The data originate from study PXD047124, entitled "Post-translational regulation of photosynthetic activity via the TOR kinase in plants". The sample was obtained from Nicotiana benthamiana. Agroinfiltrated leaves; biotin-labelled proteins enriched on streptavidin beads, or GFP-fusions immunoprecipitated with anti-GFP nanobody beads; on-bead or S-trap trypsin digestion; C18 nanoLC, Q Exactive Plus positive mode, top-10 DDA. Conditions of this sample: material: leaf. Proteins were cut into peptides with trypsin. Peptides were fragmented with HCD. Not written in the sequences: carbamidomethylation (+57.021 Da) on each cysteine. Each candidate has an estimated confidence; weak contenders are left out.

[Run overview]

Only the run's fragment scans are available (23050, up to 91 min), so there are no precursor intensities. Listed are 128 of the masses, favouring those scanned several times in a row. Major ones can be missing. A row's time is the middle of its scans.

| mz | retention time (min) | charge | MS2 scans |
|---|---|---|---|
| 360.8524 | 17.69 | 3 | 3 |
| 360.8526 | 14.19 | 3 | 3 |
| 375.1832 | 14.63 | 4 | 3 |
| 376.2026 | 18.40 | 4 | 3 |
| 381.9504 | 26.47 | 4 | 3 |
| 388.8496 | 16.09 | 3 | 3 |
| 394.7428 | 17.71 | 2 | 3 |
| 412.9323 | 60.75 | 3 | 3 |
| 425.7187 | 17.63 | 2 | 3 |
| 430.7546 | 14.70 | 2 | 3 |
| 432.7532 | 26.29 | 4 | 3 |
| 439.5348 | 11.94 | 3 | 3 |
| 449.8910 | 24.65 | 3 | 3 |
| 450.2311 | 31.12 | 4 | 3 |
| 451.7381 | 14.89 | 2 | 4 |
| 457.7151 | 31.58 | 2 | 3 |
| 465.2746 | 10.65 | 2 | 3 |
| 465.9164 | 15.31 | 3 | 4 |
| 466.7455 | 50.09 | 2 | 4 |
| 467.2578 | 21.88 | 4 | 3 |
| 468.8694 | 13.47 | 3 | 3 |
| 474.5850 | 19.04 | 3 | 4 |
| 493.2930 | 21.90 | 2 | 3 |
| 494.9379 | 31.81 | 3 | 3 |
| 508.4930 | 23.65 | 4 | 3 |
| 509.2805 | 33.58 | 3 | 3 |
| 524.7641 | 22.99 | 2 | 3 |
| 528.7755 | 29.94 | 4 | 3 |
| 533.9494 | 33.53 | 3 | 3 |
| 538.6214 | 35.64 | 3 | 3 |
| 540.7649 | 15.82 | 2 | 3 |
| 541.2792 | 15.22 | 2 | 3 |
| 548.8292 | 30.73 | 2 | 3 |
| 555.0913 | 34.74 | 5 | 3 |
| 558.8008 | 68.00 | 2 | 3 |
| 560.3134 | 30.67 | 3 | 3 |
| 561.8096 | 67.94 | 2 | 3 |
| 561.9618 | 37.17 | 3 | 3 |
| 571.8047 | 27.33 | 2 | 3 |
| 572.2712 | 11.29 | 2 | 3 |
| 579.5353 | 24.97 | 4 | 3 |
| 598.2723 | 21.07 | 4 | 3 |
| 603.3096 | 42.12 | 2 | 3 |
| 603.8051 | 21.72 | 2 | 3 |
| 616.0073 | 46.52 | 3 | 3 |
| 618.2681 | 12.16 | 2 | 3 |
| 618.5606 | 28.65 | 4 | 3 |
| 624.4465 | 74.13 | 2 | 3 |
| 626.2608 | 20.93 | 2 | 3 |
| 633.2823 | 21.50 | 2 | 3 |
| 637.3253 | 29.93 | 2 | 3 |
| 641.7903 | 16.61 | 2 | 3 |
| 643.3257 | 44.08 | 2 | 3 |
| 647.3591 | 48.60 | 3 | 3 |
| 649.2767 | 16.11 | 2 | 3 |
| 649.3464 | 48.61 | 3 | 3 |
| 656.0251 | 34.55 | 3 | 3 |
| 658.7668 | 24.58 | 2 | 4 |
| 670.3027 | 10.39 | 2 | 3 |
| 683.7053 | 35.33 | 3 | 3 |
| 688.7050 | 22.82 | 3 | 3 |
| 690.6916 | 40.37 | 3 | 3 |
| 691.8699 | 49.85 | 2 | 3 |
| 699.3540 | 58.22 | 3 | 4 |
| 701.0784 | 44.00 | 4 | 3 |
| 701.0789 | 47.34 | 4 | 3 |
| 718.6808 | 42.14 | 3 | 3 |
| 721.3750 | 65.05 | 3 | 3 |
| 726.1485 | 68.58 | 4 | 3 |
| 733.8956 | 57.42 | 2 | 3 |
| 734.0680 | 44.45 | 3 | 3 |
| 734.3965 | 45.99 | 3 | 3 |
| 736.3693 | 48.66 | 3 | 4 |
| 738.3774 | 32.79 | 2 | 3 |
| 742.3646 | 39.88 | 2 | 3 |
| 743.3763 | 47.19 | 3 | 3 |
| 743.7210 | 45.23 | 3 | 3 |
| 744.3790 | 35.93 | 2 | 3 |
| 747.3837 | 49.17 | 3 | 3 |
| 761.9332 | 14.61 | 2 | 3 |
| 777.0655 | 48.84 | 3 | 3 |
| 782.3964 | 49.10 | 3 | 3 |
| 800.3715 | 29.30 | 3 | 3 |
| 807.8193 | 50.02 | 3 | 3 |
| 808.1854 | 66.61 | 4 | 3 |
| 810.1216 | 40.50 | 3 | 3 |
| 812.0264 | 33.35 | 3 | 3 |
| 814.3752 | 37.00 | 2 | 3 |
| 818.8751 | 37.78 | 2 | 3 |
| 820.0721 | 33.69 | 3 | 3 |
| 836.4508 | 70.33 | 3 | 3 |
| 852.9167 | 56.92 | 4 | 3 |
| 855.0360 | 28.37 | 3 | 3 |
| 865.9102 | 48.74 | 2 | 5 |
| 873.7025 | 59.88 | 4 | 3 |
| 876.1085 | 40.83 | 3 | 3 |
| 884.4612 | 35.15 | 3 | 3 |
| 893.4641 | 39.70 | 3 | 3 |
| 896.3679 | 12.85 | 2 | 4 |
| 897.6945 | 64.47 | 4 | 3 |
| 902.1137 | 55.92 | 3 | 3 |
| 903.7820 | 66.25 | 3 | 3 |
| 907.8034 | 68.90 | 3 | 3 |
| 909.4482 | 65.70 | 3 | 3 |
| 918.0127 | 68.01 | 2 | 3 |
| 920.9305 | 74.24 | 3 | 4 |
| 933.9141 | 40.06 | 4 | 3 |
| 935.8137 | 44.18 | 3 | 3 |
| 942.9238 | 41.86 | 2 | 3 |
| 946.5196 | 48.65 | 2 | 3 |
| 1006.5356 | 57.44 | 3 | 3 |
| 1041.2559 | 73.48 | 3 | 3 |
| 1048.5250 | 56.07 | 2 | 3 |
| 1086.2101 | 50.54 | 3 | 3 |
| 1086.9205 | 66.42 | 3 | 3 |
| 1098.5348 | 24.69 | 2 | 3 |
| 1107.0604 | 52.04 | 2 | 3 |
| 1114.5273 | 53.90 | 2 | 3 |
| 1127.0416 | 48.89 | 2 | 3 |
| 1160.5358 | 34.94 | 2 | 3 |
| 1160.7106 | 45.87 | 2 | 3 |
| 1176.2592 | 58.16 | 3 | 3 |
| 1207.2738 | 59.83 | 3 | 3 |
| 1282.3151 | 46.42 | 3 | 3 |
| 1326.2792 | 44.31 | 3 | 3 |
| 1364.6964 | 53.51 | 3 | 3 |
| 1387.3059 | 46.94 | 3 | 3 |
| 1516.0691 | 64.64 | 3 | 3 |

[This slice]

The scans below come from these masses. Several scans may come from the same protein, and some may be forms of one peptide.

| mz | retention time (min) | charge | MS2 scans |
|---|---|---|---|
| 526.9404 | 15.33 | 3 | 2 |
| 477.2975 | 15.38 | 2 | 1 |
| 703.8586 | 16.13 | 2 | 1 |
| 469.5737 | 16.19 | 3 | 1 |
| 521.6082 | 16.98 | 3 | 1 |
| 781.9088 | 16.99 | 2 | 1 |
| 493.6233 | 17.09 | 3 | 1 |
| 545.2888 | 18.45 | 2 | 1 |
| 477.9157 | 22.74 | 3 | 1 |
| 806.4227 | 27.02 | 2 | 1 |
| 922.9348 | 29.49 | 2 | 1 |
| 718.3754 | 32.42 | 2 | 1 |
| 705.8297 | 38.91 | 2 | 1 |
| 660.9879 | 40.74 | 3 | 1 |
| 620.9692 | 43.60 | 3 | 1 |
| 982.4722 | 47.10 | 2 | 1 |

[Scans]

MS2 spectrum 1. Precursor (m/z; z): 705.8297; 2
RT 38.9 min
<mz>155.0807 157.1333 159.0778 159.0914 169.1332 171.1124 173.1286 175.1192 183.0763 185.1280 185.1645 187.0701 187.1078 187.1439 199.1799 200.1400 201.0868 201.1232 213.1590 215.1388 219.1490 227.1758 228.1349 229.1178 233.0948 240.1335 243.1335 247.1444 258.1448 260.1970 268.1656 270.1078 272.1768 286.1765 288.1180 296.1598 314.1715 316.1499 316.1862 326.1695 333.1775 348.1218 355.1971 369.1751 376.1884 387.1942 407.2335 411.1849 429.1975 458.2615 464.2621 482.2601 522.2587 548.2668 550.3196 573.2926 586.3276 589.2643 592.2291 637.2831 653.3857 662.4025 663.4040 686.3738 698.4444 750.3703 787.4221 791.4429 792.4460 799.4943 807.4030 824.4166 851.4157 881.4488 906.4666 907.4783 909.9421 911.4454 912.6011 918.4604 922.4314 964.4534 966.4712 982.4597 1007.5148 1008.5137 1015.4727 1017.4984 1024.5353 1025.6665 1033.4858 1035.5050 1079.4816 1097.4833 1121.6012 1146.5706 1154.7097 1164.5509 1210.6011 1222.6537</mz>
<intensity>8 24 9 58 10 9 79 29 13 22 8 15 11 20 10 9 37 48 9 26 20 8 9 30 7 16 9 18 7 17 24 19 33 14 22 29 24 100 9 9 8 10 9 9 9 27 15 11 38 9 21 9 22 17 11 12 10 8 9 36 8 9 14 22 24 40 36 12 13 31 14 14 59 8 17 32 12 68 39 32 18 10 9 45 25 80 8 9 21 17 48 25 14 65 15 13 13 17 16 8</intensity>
Labelled peaks: 260.1970 [y2 +IK], 407.2335 [y3 +M[Oxidation]], 522.2587 [y4 +D], 637.2831 [y5 +D], 750.3703 [y6 +L], 851.4157 [y7 +T], 982.4597 [y8 +M], 1097.4833 [y9 +D], 201.0868 [b2 +[Acetyl]-AS], 314.1715 [b3 +L], 429.1975 [b4 +D], 458.2615 [y4-CH4SO], 686.3738 [y6-CH4SO], 787.4221 [y7-CH4SO], 918.4604 [y8-CH4SO], 964.4534 [y8-H2O], 1033.4858 [y9-CH4SO], 1079.4816 [y9-H2O], 1146.5706 [y10-CH4SO], 183.0763 [b2-H2O], 296.1598 [b3-H2O], 411.1849 [b4-H2O], 286.1765 [a3], 316.1499 [int. SLD], 348.1218 [int. DMT]
Peptide: [Acetyl]-ASLDMTLDDM[Oxidation]IK
Assignment confidence: 0.99
From: THO complex subunit 4D-like (LOC104238622, A0A1U7XNZ1, Nicotiana sylvestris)
Likely interfering peptide: ADTLTDEINFLR, 2+, precursor 704.36. Ions: 175.1192 [y1], 187.0701 [b2], 288.1180 [b3], 662.4025 [y5], 791.4429 [y6], 906.4666 [y7], 1007.5148 [y8]

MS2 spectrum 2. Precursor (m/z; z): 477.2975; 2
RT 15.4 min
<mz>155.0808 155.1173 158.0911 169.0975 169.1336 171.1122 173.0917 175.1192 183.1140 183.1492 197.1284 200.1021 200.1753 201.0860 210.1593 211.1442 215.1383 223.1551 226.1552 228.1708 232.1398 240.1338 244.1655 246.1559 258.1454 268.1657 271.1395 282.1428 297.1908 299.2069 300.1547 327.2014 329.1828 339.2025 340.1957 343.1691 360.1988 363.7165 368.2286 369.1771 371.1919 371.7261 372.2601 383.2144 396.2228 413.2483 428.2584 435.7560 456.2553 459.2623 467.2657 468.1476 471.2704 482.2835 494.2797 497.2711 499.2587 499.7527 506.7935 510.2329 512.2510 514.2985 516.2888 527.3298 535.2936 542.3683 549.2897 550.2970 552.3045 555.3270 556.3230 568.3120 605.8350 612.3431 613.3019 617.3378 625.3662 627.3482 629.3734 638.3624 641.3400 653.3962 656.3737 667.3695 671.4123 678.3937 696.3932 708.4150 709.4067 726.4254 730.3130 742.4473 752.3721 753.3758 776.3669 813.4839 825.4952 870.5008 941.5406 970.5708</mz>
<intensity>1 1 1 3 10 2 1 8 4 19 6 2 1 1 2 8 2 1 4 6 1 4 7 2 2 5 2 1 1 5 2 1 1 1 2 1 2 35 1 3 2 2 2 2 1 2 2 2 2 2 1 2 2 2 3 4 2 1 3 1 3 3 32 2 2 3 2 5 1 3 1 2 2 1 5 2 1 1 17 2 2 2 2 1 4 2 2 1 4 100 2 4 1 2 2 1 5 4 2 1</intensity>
Labelled peaks: 175.1192 [y1 +R], 246.1559 [y2 +A], 360.1988 [y3 +N], 459.2623 [y4 +V], 516.2888 [y5 +G], 629.3734 [y6 +L], 726.4254 [y7 +P], 363.7165 [y7++], 825.4952 [y8 +V], 413.2483 [y8++], 228.1708 [b2 +KV], 158.0911 [y1-NH3], 343.1691 [y3-NH3], 499.2587 [y5-NH3], 612.3431 [y6-NH3], 210.1593 [b2-H2O], 211.1442 [b2-NH3], 200.1753 [a2], 169.1336 [int. VP-CO], 171.1122 [int. LG], 197.1284 [int. VP], 268.1657 [int. PLG], 271.1395 [int. GVN]
Peptide: KVPLGVNAR
Assignment confidence: 0.99
From: THO complex subunit 4D-like (LOC104238622, A0A1U7XNZ1, Nicotiana sylvestris)

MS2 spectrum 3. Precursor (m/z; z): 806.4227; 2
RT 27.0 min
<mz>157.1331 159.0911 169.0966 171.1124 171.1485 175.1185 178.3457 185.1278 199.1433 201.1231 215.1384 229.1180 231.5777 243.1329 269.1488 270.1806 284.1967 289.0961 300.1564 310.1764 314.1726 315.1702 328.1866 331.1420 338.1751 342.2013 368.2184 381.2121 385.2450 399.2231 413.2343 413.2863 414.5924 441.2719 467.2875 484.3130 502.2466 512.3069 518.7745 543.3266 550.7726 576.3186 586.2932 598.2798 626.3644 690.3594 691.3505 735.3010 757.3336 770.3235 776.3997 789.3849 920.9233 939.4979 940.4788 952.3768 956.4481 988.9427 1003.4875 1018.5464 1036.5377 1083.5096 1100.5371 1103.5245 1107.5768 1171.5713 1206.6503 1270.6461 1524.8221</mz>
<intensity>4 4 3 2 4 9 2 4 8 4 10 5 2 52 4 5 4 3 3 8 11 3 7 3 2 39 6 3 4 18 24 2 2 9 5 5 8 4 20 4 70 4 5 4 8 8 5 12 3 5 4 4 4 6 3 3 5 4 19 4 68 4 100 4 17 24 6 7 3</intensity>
Labelled peaks: 175.1185 [y1 +R], 543.3266 [y5], 690.3594 [y6 +M[Oxidation]], 1003.4875 [y9 +PTD], 502.2466 [y9++], 1100.5371 [y10 +P], 550.7726 [y10++], 1171.5713 [y11 +A], 586.2932 [y11++], 1270.6461 [y12 +V], 243.1329 [b2 +IE], 342.2013 [b3 +V], 441.2719 [b4 +V], 512.3069 [b5 +A], 626.3644 [y6-CH4SO], 1036.5377 [y10-CH4SO], 1083.5096 [y10-NH3], 518.7745 [y10-CH4SO++], 1107.5768 [y11-CH4SO], 1206.6503 [y12-CH4SO], 215.1384 [a2], 484.3130 [a5], 169.0966 [int. AP], 171.1124 [int. VA], 171.1485 [int. VV-CO], 199.1433 [int. VV], 201.1231 [int. LS], 229.1180 [int. EV], 270.1806 [int. VVA], 310.1764 [int. EVV-H2O], 328.1866 [int. EVV], 399.2231 [int. EVVA]
Peptide: IEVVAPPTDM[Oxidation]PLSAR
Assignment confidence: 0.99
From: THO complex subunit 4D-like (LOC104238622, A0A1U7XNZ1, Nicotiana sylvestris)

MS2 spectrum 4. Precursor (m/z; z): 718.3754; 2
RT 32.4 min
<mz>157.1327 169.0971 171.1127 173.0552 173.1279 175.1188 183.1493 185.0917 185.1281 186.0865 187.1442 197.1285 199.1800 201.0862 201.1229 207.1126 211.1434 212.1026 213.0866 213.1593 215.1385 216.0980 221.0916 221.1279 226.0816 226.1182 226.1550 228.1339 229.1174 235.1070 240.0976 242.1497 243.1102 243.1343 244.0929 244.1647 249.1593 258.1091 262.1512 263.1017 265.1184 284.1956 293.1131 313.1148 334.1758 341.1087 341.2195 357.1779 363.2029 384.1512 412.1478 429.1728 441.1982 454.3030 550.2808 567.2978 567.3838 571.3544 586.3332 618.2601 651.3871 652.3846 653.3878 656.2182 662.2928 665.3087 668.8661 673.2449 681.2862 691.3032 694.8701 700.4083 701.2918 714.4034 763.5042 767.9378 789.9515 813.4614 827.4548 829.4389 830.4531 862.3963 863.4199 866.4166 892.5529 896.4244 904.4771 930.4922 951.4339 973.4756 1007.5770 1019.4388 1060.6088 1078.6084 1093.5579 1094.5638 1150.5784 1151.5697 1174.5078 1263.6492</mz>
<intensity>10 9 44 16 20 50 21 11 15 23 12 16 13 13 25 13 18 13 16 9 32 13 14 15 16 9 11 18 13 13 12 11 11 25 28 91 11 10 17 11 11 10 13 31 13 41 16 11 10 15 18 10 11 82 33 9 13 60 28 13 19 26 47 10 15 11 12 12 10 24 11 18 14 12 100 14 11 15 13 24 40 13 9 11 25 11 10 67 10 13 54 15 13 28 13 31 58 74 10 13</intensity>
Labelled peaks: 244.1647 [y2 +PK], 454.3030 [y4 +PL], 567.3838 [y5 +L], 763.5042 [y7 +PV], 892.5529 [y8 +E], 1007.5770 [y9 +D], 1078.6084 [y10 +A], 173.0552 [b2 +N[Deamidated]G], 244.0929 [b3 +A], 429.1728 [b5 +NA], 673.2449 [b7 +DE], 226.1550 [y2-H2O], 1060.6088 [y10-H2O], 226.0816 [b3-H2O], 341.1087 [b4-NH3], 412.1478 [b5-NH3], 656.2182 [b7-NH3], 216.0980 [a3], 243.1102 [int. GAN], 441.1982 [int. DEPV]
Peptide: N[Deamidated]GANADEPVLPLPK
Assignment confidence: 0.95
From: Beta-glucosidase BoGH3B-like (LOC107774577, A0A1S3YC07, Nicotiana tabacum)

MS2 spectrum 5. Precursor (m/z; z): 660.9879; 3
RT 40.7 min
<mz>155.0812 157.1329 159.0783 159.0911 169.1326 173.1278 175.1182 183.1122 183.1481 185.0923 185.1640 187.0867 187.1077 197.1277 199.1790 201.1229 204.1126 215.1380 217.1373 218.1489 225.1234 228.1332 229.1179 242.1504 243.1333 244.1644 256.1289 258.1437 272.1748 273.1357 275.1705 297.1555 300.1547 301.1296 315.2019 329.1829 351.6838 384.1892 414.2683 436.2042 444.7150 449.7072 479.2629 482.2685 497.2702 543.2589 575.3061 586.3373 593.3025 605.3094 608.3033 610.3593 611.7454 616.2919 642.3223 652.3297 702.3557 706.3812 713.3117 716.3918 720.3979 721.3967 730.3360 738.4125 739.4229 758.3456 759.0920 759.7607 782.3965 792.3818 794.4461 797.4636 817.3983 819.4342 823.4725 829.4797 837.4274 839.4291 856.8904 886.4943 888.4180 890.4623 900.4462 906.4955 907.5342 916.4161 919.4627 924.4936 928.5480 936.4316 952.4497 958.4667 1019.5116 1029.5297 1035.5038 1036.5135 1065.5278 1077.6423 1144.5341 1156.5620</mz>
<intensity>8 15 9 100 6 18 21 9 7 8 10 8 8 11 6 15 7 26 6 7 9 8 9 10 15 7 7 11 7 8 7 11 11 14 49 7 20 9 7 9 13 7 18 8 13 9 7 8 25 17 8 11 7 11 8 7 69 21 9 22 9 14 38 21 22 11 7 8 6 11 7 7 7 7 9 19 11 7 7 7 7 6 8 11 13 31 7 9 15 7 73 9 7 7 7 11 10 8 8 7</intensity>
Labelled peaks: 275.1705 [y2 +QK], 479.2629 [y4 +GF], 593.3025 [y5 +N], 297.1555 [y5++], 706.3812 [y6 +I], 837.4274 [y7 +M], 952.4497 [y8 +D], 1065.5278 [y9 +I], 258.1437 [b2 +KE], 329.1829 [b3 +A], 616.2919 [b6 +SAE], 730.3360 [b7 +N], 916.4161 [b8 +W], 1144.5341 [b10 +ID], 713.3117 [b7-NH3], 449.7072 [b8-H2O++], 888.4180 [a8], 543.2589 [int. ENWI], 159.0911 [W immonium]
Peptide: KEASAENWIDMINGFQK
Assignment confidence: 0.99
From: Beta-glucosidase BoGH3B-like (LOC107774577, A0A1S3YC07, Nicotiana tabacum)
Likely interfering peptide: SPAQILQWQVLSNTVPAK, 3+, precursor 660.70. Ions: 185.0923 [b2], 218.1489 [y2], 256.1289 [b3], 315.2019 [y3], 384.1892 [b4], 414.2683 [y4], 497.2702 [b5], 716.3918 [y7], 738.4125 [b7], 829.4797 [y8], 924.4936 [b8], 928.5480 [y9]

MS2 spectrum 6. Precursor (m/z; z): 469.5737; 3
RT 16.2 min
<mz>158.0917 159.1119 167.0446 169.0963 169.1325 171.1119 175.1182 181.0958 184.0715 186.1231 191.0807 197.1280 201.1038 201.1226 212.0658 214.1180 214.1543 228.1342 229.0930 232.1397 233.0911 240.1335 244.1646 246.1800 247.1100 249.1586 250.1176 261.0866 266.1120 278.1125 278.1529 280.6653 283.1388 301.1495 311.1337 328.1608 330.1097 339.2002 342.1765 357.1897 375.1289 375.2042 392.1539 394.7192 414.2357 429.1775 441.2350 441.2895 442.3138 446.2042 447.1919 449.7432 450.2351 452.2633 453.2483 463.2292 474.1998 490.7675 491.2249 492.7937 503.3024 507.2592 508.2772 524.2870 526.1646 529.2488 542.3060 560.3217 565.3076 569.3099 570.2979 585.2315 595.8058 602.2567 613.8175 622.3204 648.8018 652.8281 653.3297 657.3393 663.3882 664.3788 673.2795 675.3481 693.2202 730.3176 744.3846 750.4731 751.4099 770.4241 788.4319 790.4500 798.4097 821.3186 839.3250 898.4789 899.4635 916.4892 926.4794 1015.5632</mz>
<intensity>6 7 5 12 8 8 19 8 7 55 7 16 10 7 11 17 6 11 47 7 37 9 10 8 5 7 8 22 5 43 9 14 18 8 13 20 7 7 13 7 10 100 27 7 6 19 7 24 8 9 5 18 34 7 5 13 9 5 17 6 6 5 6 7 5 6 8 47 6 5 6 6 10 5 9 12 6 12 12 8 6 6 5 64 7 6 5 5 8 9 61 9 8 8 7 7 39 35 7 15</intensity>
Labelled peaks: 278.1529 [y2 +MK], 375.2042 [y3 +P], 503.3024 [y4 +K], 560.3217 [y5 +G], 280.6653 [y5++], 675.3481 [y6 +D], 788.4319 [y7 +L], 394.7192 [y7++], 916.4892 [y8 +Q], 1015.5632 [y9 +V], 508.2772 [y9++], 565.3076 [y10++ +N], 622.3204 [y11++ +N], 278.1125 [b2 +YN], 392.1539 [b3 +N], 491.2249 [b4 +V], 657.3393 [y6-H2O], 770.4241 [y7-H2O], 898.4789 [y8-H2O], 899.4635 [y8-NH3], 449.7432 [y8-H2O++], 450.2351 [y8-NH3++], 613.8175 [y11-NH3++], 261.0866 [b2-NH3], 375.1289 [b3-NH3], 474.1998 [b4-NH3], 602.2567 [b5-NH3], 250.1176 [a2], 463.2292 [a4], 186.1231 [int. GK], 214.1180 [int. NV], 228.1342 [int. VQ], 229.0930 [int. NN], 301.1495 [int. DGK], 328.1608 [int. NNV], 342.1765 [int. NVQ], 414.2357 [int. LDGK]
Peptide: YNNVQLDGKPMK
Assignment confidence: 0.99
From: THO complex subunit 4D-like (LOC104238622, A0A1U7XNZ1, Nicotiana sylvestris)

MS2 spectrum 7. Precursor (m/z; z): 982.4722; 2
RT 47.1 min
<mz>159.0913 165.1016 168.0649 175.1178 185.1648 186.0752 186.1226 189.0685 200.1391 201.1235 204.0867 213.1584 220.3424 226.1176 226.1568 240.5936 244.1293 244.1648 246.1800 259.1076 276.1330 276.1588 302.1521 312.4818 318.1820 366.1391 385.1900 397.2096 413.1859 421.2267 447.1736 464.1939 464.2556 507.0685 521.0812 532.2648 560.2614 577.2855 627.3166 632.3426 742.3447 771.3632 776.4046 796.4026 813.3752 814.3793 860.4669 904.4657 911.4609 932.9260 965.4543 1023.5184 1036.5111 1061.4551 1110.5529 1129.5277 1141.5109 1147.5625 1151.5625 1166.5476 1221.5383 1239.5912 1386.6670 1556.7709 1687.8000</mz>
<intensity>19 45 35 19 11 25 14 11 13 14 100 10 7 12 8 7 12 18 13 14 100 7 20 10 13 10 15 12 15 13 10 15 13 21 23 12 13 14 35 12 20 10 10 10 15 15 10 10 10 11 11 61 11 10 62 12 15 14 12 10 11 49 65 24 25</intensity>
Labelled peaks: 246.1800 [y2 +VK], 464.2556 [y4 +SM], 627.3166 [y5 +Y], 742.3447 [y6 +D], 813.3752 [y7 +A], 1023.5184 [y9 +PL], 1110.5529 [y10 +S], 1239.5912 [y11 +E], 1386.6670 [y12 +F], 1556.7709 [y14 +GL], 1687.8000 [y15 +M], 276.1330 [b2 +FQ], 464.1939 [b4 +MG], 577.2855 [b5 +L], 259.1076 [b2-NH3], 447.1736 [b4-NH3], 560.2614 [b5-NH3], 189.0685 [int. MG], 302.1521 [int. MGL], 318.1820 [int. GLF], 397.2096 [int. PLAD], 814.3793 [y7 M+1]
Peptide: FQMGLFESPLADYSMVK at M+1
Assignment confidence: 0.99
From: Beta-glucosidase BoGH3B-like (LOC107774577, A0A1S3YC07, Nicotiana tabacum)

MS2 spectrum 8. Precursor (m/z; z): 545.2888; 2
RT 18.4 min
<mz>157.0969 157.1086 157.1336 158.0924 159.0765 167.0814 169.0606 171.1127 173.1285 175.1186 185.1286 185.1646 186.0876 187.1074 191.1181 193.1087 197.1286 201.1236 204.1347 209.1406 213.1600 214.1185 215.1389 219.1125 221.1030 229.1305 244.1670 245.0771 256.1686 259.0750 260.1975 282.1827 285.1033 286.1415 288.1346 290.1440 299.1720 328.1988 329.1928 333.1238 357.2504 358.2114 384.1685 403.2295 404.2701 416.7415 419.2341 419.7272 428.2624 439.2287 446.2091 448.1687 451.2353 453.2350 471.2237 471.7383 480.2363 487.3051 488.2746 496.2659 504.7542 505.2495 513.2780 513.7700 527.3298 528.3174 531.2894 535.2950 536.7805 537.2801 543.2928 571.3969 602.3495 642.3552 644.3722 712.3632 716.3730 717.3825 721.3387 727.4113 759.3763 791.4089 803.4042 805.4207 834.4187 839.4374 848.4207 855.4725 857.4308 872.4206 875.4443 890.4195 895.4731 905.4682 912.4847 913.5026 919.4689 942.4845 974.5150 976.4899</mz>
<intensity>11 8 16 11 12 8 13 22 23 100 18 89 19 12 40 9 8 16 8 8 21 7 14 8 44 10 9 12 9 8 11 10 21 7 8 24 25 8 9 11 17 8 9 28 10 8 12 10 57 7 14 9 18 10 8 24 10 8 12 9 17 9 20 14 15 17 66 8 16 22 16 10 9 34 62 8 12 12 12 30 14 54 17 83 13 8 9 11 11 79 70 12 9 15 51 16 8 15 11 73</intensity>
Labelled peaks: 175.1186 [y1 +R], 290.1440 [y2 +D], 403.2295 [y3 +I], 531.2894 [y4 +Q], 644.3722 [y5 +I], 791.4089 [y6 +M[Oxidation]], 919.4689 [y7 +Q], 976.4899 [y8 +G], 171.1127 [b2 +IG], 299.1720 [b3 +Q], 446.2091 [b4 +M[Oxidation]], 157.1086 [y1-H2O], 158.0924 [y1-NH3], 513.2780 [y4-H2O], 727.4113 [y6-CH4SO], 855.4725 [y7-CH4SO], 451.2353 [y7-H2O++], 912.4847 [y8-CH4SO], 480.2363 [y8-NH3++], 536.7805 [parent-NH3++], 333.1238 [int. GQM[Oxidation]]
Peptide: IGQM[Oxidation]IQIDR
Assignment confidence: 0.99
From: Beta-glucosidase BoGH3B-like (LOC107774577, A0A1S3YC07, Nicotiana tabacum)

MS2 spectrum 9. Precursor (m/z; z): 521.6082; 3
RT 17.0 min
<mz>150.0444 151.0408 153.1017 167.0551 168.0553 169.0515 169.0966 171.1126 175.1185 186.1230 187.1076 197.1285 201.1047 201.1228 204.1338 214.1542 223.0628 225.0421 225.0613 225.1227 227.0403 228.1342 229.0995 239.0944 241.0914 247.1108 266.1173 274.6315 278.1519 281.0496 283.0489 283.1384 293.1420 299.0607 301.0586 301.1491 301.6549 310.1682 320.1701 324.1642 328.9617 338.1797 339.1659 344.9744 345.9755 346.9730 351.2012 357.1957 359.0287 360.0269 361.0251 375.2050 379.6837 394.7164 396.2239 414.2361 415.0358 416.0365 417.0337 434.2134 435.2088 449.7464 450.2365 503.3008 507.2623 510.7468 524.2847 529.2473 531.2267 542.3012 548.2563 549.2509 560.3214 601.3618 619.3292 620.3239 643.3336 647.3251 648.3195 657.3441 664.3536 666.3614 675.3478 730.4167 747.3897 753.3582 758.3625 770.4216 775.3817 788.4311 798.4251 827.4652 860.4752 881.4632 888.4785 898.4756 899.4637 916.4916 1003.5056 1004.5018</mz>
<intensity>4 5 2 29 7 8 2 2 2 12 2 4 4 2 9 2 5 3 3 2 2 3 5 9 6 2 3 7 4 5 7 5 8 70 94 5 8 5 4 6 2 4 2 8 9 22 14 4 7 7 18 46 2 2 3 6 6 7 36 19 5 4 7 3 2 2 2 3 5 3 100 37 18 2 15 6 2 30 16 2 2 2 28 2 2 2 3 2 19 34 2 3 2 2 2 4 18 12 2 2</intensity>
Against scan 6, the neutral mass is about 156.10 Da heavier. The peaks in common include that scan's y2, y3, y4, y5, y6, y7, y7++ and y8. Shifted by that mass: that scan's b2 to 434.2134 (b3 here), b3 to 548.2563 (b4 here), b4 to 647.3251 (b5 here).
Labelled peaks: 278.1519 [y2 +MK], 375.2050 [y3 +P], 503.3008 [y4 +K], 560.3214 [y5 +G], 675.3478 [y6 +D], 338.1797 [y6++], 788.4311 [y7 +L], 394.7164 [y7++], 916.4916 [y8 +Q], 320.1701 [b2 +RY], 434.2134 [b3 +N], 548.2563 [b4 +N], 274.6315 [b4++], 647.3251 [b5 +V], 324.1642 [b5++], 775.3817 [b6 +Q], 643.3336 [b11++], 357.1957 [y3-H2O], 657.3441 [y6-H2O], 770.4216 [y7-H2O], 898.4756 [y8-H2O], 899.4637 [y8-NH3], 449.7464 [y8-H2O++], 450.2365 [y8-NH3++], 531.2267 [b4-NH3], 266.1173 [b4-NH3++], 758.3625 [b6-NH3], 379.6837 [b6-NH3++], 619.3292 [a5], 747.3897 [a6], 301.1491 [int. DGK], 414.2361 [int. LDGK]
Peptide: RYNNVQLDGKPMK
Assignment confidence: 0.99
From: THO complex subunit 4D-like (LOC104238622, A0A1U7XNZ1, Nicotiana sylvestris)

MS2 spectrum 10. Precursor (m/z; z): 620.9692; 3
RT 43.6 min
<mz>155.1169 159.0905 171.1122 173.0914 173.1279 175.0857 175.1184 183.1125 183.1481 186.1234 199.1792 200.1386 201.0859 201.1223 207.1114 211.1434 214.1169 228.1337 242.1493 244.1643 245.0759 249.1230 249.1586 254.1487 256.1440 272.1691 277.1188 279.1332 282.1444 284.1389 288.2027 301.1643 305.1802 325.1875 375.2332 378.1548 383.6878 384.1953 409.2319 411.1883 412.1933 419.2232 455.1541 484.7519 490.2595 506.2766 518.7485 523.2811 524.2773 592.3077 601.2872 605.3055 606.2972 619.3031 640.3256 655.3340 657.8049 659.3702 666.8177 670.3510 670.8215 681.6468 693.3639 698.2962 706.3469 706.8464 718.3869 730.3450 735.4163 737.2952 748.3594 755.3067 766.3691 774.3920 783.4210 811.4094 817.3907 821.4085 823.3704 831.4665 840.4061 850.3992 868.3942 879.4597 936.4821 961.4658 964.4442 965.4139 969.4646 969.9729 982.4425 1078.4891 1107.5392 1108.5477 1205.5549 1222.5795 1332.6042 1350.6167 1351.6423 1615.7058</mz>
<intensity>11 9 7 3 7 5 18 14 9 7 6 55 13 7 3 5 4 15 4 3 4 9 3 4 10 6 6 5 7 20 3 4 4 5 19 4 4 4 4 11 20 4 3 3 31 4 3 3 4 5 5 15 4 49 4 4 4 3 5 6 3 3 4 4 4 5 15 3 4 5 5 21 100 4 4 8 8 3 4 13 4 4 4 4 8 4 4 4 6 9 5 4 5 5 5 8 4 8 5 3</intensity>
Labelled peaks: 175.1184 [y1 +R], 288.2027 [y2 +L], 375.2332 [y3 +S], 490.2595 [y4 +D], 619.3031 [y5 +E], 766.3691 [y6 +F], 383.6878 [y6++], 879.4597 [y7 +L], 936.4821 [y8 +G], 1107.5392 [y10 +GN], 1222.5795 [y11 +N[Deamidated]], 1350.6167 [y12 +Q], 817.3907 [y14++ +PW], 228.1337 [b2 +NL], 325.1875 [b3 +P], 982.4425 [b9], 601.2872 [y5-H2O], 748.3594 [y6-H2O], 1205.5549 [y11-NH3], 1332.6042 [y12-H2O], 666.8177 [y12-H2O++], 965.4139 [b9-NH3], 1078.4891 [b10-NH3], 200.1386 [a2], 171.1122 [int. GL], 173.1279 [int. SL-CO], 183.1125 [int. SL-H2O], 183.1481 [int. LP-CO], 201.1223 [int. SL], 211.1434 [int. LP], 245.0759 [int. ED], 249.1230 [int. FE-CO], 256.1440 [int. PW-CO], 277.1188 [int. FE], 284.1389 [int. PW], 159.0905 [W immonium], 1108.5477 [y10 M+1]
Peptide: NLPWQN[Deamidated]GNGLFEDSLR
Assignment confidence: 0.95
From: THO complex subunit 4D-like (LOC104238622, A0A1U7XNZ1, Nicotiana sylvestris)

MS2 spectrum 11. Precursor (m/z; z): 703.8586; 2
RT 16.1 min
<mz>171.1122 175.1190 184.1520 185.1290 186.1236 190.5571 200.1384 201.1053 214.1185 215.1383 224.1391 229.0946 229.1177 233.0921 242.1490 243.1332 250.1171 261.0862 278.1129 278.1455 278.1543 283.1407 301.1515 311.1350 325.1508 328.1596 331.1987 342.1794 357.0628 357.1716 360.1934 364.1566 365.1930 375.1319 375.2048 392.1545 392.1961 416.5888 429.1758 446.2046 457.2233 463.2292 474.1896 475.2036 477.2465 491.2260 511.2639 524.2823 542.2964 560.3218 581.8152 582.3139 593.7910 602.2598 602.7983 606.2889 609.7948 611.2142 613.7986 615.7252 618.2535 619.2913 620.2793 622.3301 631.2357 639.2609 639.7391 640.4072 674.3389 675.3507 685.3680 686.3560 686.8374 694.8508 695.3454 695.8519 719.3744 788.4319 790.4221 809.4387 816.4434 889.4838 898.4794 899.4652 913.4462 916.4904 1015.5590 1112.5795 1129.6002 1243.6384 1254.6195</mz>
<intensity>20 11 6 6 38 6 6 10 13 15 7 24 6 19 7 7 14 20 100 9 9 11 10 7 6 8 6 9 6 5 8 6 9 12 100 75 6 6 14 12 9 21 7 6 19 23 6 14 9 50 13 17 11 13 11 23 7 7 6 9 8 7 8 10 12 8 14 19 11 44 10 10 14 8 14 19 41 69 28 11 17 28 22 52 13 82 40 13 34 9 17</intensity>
Same neutral mass as scan 6, at another charge and at about the same time. The peaks in common include that scan's y2, y3, y5, y6, y7, y8, y9 and y11++.
Labelled peaks: 278.1543 [y2 +MK], 375.2048 [y3 +P], 560.3218 [y5 +GK], 675.3507 [y6 +D], 788.4319 [y7 +L], 916.4904 [y8 +Q], 1015.5590 [y9 +V], 1129.6002 [y10 +N], 1243.6384 [y11 +N], 622.3301 [y11++], 278.1129 [b2 +YN], 392.1545 [b3 +N], 491.2260 [b4 +V], 619.2913 [b5 +Q], 898.4794 [y8-H2O], 899.4652 [y8-NH3], 1112.5795 [y10-NH3], 261.0862 [b2-NH3], 375.1319 [b3-NH3], 474.1896 [b4-NH3], 602.2598 [b5-NH3], 250.1171 [a2], 364.1566 [a3], 463.2292 [a4], 694.8508 [parent-H2O++], 695.3454 [parent-NH3++], 186.1236 [int. GK], 214.1185 [int. NV], 229.0946 [int. NN], 229.1177 [int. LD], 242.1490 [int. QL], 301.1515 [int. DGK], 328.1596 [int. NNV], 342.1794 [int. NVQ], 695.8519 [parent-NH3++ M+1]
Peptide: YNNVQLDGKPMK
Assignment confidence: 0.99
From: THO complex subunit 4D-like (LOC104238622, A0A1U7XNZ1, Nicotiana sylvestris)

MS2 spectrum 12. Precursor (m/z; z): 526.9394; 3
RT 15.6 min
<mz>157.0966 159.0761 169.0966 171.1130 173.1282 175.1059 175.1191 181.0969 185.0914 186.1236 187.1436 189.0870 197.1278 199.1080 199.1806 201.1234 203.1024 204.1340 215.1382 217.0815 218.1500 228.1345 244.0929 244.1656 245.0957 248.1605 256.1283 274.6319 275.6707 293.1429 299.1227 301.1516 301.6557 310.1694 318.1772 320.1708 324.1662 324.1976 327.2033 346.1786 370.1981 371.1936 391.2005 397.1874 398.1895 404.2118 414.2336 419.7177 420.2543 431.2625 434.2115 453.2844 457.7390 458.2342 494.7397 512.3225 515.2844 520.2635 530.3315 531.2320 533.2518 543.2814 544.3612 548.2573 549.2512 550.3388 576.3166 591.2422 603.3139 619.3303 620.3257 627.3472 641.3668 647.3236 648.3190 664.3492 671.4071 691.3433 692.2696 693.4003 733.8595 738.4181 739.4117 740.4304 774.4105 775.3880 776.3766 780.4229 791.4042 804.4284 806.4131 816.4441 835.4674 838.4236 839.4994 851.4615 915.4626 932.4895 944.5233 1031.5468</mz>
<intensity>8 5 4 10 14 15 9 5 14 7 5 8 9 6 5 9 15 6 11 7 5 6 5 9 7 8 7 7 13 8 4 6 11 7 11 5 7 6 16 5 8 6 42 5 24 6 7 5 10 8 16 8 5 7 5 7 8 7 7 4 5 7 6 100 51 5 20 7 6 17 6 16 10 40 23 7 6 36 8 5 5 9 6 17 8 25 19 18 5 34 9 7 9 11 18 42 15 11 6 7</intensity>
Against scan 9, the neutral mass is about 15.99 Da heavier. Shared peaks include that scan's b2, b3, b4, b4++, b5, b5++ and b6. Moved by the same mass, divided by the ion's charge: scan 9's y3 to 391.2005, y5 to 576.3166, y6 to 691.3433, y6++ to 346.1786, y7 to 804.4284.
Labelled peaks: 391.2005 [y3 +PM[Oxidation]K], 576.3166 [y5 +GK], 691.3433 [y6 +D], 346.1786 [y6++], 804.4284 [y7 +L], 932.4895 [y8 +Q], 1031.5468 [y9 +V], 320.1708 [b2 +RY], 434.2115 [b3 +N], 548.2573 [b4 +N], 274.6319 [b4++], 647.3236 [b5 +V], 324.1662 [b5++], 775.3880 [b6 +Q], 327.2033 [y3-CH4SO], 627.3472 [y6-CH4SO], 740.4304 [y7-CH4SO], 915.4626 [y8-NH3], 457.7390 [y8-H2O++], 458.2342 [y8-NH3++], 531.2320 [b4-NH3], 520.2635 [a4], 619.3303 [a5], 301.1516 [int. DGK], 414.2336 [int. LDGK]
Peptide: RYNNVQLDGKPM[Oxidation]K
Assignment confidence: 0.99
From: THO complex subunit 4D-like (LOC104238622, A0A1U7XNZ1, Nicotiana sylvestris)

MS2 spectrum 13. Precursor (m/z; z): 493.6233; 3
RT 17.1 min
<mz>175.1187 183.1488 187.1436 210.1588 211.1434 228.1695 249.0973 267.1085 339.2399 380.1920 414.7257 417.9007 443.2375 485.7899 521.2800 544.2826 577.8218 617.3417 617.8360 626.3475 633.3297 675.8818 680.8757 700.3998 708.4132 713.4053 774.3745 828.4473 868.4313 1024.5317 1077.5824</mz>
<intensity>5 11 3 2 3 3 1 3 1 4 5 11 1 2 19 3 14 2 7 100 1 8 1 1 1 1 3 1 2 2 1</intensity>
Compared with scan 2, the neutral mass is about 525.27 Da heavier. Shared peaks include scan 2's b2 and y1. Shifted by that mass, divided by the ion's charge: that scan's y7++ to 626.3475 (y12++ here), y8++ to 675.8818 (y13++ here).
Labelled peaks: 175.1187 [y1 +R], 544.2826 [y5], 443.2375 [y8++ +NAR], 521.2800 [y10++ +GV], 577.8218 [y11++ +L], 626.3475 [y12++ +P], 417.9007 [y12+++], 675.8818 [y13++ +V], 228.1695 [b2 +KV], 868.4313 [y8-NH3], 1024.5317 [y10-NH3], 617.3417 [y12-H2O++], 617.8360 [y12-NH3++], 210.1588 [b2-H2O], 211.1434 [b2-NH3]
Peptide: KVPLGVNARPSANR
Assignment confidence: 0.99
From: THO complex subunit 4D-like (LOC104238622, A0A1U7XNZ1, Nicotiana sylvestris)

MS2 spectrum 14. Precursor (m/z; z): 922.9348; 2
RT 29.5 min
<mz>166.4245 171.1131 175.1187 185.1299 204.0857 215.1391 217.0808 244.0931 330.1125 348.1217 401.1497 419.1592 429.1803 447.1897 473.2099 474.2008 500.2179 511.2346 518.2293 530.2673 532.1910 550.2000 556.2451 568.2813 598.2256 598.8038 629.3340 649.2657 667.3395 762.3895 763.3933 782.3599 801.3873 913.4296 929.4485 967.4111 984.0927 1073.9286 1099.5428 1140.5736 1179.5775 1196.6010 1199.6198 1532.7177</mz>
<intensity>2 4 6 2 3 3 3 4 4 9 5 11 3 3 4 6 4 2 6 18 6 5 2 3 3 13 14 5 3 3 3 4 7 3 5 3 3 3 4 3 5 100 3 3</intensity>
Labelled peaks: 175.1187 [y1 +R], 530.2673 [y5], 629.3340 [y6 +V], 801.3873 [y8 +GD], 929.4485 [y9 +Q], 1099.5428 [y11 +GL], 1196.6010 [y12 +P], 598.8038 [y12++], 419.1592 [b4], 550.2000 [b5 +M], 649.2657 [b6 +V], 1179.5775 [y12-NH3], 401.1497 [b4-H2O], 532.1910 [b5-H2O], 171.1131 [int. GL], 217.0808 [int. SE], 330.1125 [int. MSE-H2O], 348.1217 [int. MSE], 447.1897 [int. SEMV]
Peptide: AMSEMVPGLQGDVPSNGR
Assignment confidence: 0.99
From: Beta-glucosidase BoGH3B-like (LOC107774577, A0A1S3YC07, Nicotiana tabacum)

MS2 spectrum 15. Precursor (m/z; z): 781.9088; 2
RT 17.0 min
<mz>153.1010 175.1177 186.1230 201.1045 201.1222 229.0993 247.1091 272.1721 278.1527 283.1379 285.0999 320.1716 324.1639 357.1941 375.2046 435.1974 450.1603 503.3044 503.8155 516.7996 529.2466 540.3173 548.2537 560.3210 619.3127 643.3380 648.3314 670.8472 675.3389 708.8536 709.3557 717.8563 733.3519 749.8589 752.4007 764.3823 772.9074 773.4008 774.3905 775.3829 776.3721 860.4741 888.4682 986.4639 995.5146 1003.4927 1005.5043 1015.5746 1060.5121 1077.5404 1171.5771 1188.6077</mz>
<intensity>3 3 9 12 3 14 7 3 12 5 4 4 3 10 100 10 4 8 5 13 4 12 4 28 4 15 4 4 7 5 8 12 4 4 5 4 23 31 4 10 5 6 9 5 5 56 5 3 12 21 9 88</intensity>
Same neutral mass as scan 9, at another charge and at about the same time. Shared peaks include that scan's b4, b6, b11++, y2, y3, y4, y5 and y6.
Labelled peaks: 278.1527 [y2 +MK], 375.2046 [y3 +P], 503.3044 [y4 +K], 560.3210 [y5 +G], 675.3389 [y6 +D], 320.1716 [b2 +RY], 548.2537 [b4 +NN], 775.3829 [b6 +VQ], 888.4682 [b7 +L], 1003.4927 [b8 +D], 1060.5121 [b9 +G], 1188.6077 [b10 +K], 643.3380 [b11++ +P], 708.8536 [b12++ +M], 357.1941 [y3-H2O], 986.4639 [b8-NH3], 1171.5771 [b10-NH3], 860.4741 [a7], 772.9074 [parent-H2O++], 773.4008 [parent-NH3++], 186.1230 [int. GK], 201.1045 [int. PM-CO], 229.0993 [int. PM]
Peptide: RYNNVQLDGKPMK
Assignment confidence: 0.99
From: THO complex subunit 4D-like (LOC104238622, A0A1U7XNZ1, Nicotiana sylvestris)

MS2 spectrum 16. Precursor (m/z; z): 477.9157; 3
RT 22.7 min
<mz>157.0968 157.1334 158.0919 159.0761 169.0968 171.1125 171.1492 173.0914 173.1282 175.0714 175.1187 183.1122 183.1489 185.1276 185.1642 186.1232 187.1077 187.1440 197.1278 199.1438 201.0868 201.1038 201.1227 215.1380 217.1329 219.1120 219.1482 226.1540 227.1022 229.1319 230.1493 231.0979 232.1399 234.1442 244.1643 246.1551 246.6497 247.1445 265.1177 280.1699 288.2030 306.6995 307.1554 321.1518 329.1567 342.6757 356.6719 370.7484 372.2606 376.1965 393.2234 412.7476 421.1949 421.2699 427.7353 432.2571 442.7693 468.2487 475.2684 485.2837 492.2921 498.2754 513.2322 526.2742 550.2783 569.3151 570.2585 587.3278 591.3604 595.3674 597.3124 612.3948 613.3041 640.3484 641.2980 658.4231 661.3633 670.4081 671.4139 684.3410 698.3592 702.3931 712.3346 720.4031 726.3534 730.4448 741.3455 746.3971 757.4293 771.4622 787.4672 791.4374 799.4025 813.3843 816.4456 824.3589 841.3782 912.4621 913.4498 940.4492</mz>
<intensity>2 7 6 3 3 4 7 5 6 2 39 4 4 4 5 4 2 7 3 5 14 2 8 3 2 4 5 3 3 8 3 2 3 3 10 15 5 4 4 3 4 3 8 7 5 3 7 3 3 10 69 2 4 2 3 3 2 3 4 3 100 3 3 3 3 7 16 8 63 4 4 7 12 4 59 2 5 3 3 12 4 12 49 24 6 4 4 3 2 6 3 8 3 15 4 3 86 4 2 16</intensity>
Labelled peaks: 175.1187 [y1 +R], 246.1551 [y2 +A], 393.2234 [y3 +F], 492.2921 [y4 +V], 246.6497 [y4++], 591.3604 [y5 +V], 720.4031 [y6 +E], 791.4374 [y7 +A], 329.1567 [b3 +N[Deamidated]GR], 570.2585 [b6 +PSG], 641.2980 [b7 +A], 321.1518 [b7++], 712.3346 [b8 +A], 356.6719 [b8++], 841.3782 [b9 +E], 421.1949 [b9++], 940.4492 [b10 +V], 158.0919 [y1-NH3], 229.1319 [y2-NH3], 376.1965 [y3-NH3], 475.2684 [y4-NH3], 702.3931 [y6-H2O], 824.3589 [b9-NH3], 613.3041 [a7], 684.3410 [a8], 813.3843 [a9], 171.1492 [int. VV-CO], 173.0914 [int. AE-CO], 199.1438 [int. VV], 201.0868 [int. AE], 219.1120 [int. FA], 219.1482 [int. VF-CO], 247.1445 [int. VF], 513.2322 [int. PSGAAE]
Peptide: N[Deamidated]GRPSGAAEVVFAR
Assignment confidence: 0.99
From: THO complex subunit 4D-like (LOC104238622, A0A1U7XNZ1, Nicotiana sylvestris)

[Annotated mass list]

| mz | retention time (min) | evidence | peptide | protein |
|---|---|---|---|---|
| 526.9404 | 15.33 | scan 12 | RYNNVQLDGKPM[Oxidation]K | THO complex subunit 4D-like (A0A1U7XNZ1) |
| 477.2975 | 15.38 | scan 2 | KVPLGVNAR | THO complex subunit 4D-like (A0A1U7XNZ1) |
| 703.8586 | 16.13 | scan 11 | YNNVQLDGKPMK | THO complex subunit 4D-like (A0A1U7XNZ1) |
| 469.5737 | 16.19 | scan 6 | YNNVQLDGKPMK | THO complex subunit 4D-like (A0A1U7XNZ1) |
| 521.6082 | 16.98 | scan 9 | RYNNVQLDGKPMK | THO complex subunit 4D-like (A0A1U7XNZ1) |
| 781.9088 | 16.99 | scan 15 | RYNNVQLDGKPMK | THO complex subunit 4D-like (A0A1U7XNZ1) |
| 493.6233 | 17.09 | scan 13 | KVPLGVNARPSANR | THO complex subunit 4D-like (A0A1U7XNZ1) |
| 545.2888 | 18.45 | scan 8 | IGQM[Oxidation]IQIDR | Beta-glucosidase BoGH3B-like (A0A1S3YC07) |
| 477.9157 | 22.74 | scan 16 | N[Deamidated]GRPSGAAEVVFAR | THO complex subunit 4D-like (A0A1U7XNZ1) |
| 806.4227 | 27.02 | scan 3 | IEVVAPPTDM[Oxidation]PLSAR | THO complex subunit 4D-like (A0A1U7XNZ1) |
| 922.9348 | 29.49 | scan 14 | AMSEMVPGLQGDVPSNGR | Beta-glucosidase BoGH3B-like (A0A1S3YC07) |
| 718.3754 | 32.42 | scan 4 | N[Deamidated]GANADEPVLPLPK | Beta-glucosidase BoGH3B-like (A0A1S3YC07) |
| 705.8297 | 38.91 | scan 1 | [Acetyl]-ASLDMTLDDM[Oxidation]IK | THO complex subunit 4D-like (A0A1U7XNZ1) |
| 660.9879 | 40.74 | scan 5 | KEASAENWIDMINGFQK | Beta-glucosidase BoGH3B-like (A0A1S3YC07) |
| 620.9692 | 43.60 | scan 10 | NLPWQN[Deamidated]GNGLFEDSLR | THO complex subunit 4D-like (A0A1U7XNZ1) |
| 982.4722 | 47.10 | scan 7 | FQMGLFESPLADYSMVK at M+1 | Beta-glucosidase BoGH3B-like (A0A1S3YC07) |

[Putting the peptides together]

- Scans 1, 2, 3, 6, 9, 10, 11, 12, 13, 15 and 16: 8 peptides of THO complex subunit 4D-like (LOC104238622, A0A1U7XNZ1, Nicotiana sylvestris). These scans cover residues 2-13, 47-60, 70-85, 133-146 and 156-183 of its 275 residues.
- Scans 4, 5, 7, 8 and 14: 5 peptides of Beta-glucosidase BoGH3B-like (LOC107774577, A0A1S3YC07, Nicotiana tabacum). These scans cover residues 53-61, 87-103, 196-213, 378-394 and 418-431 of its 628 residues.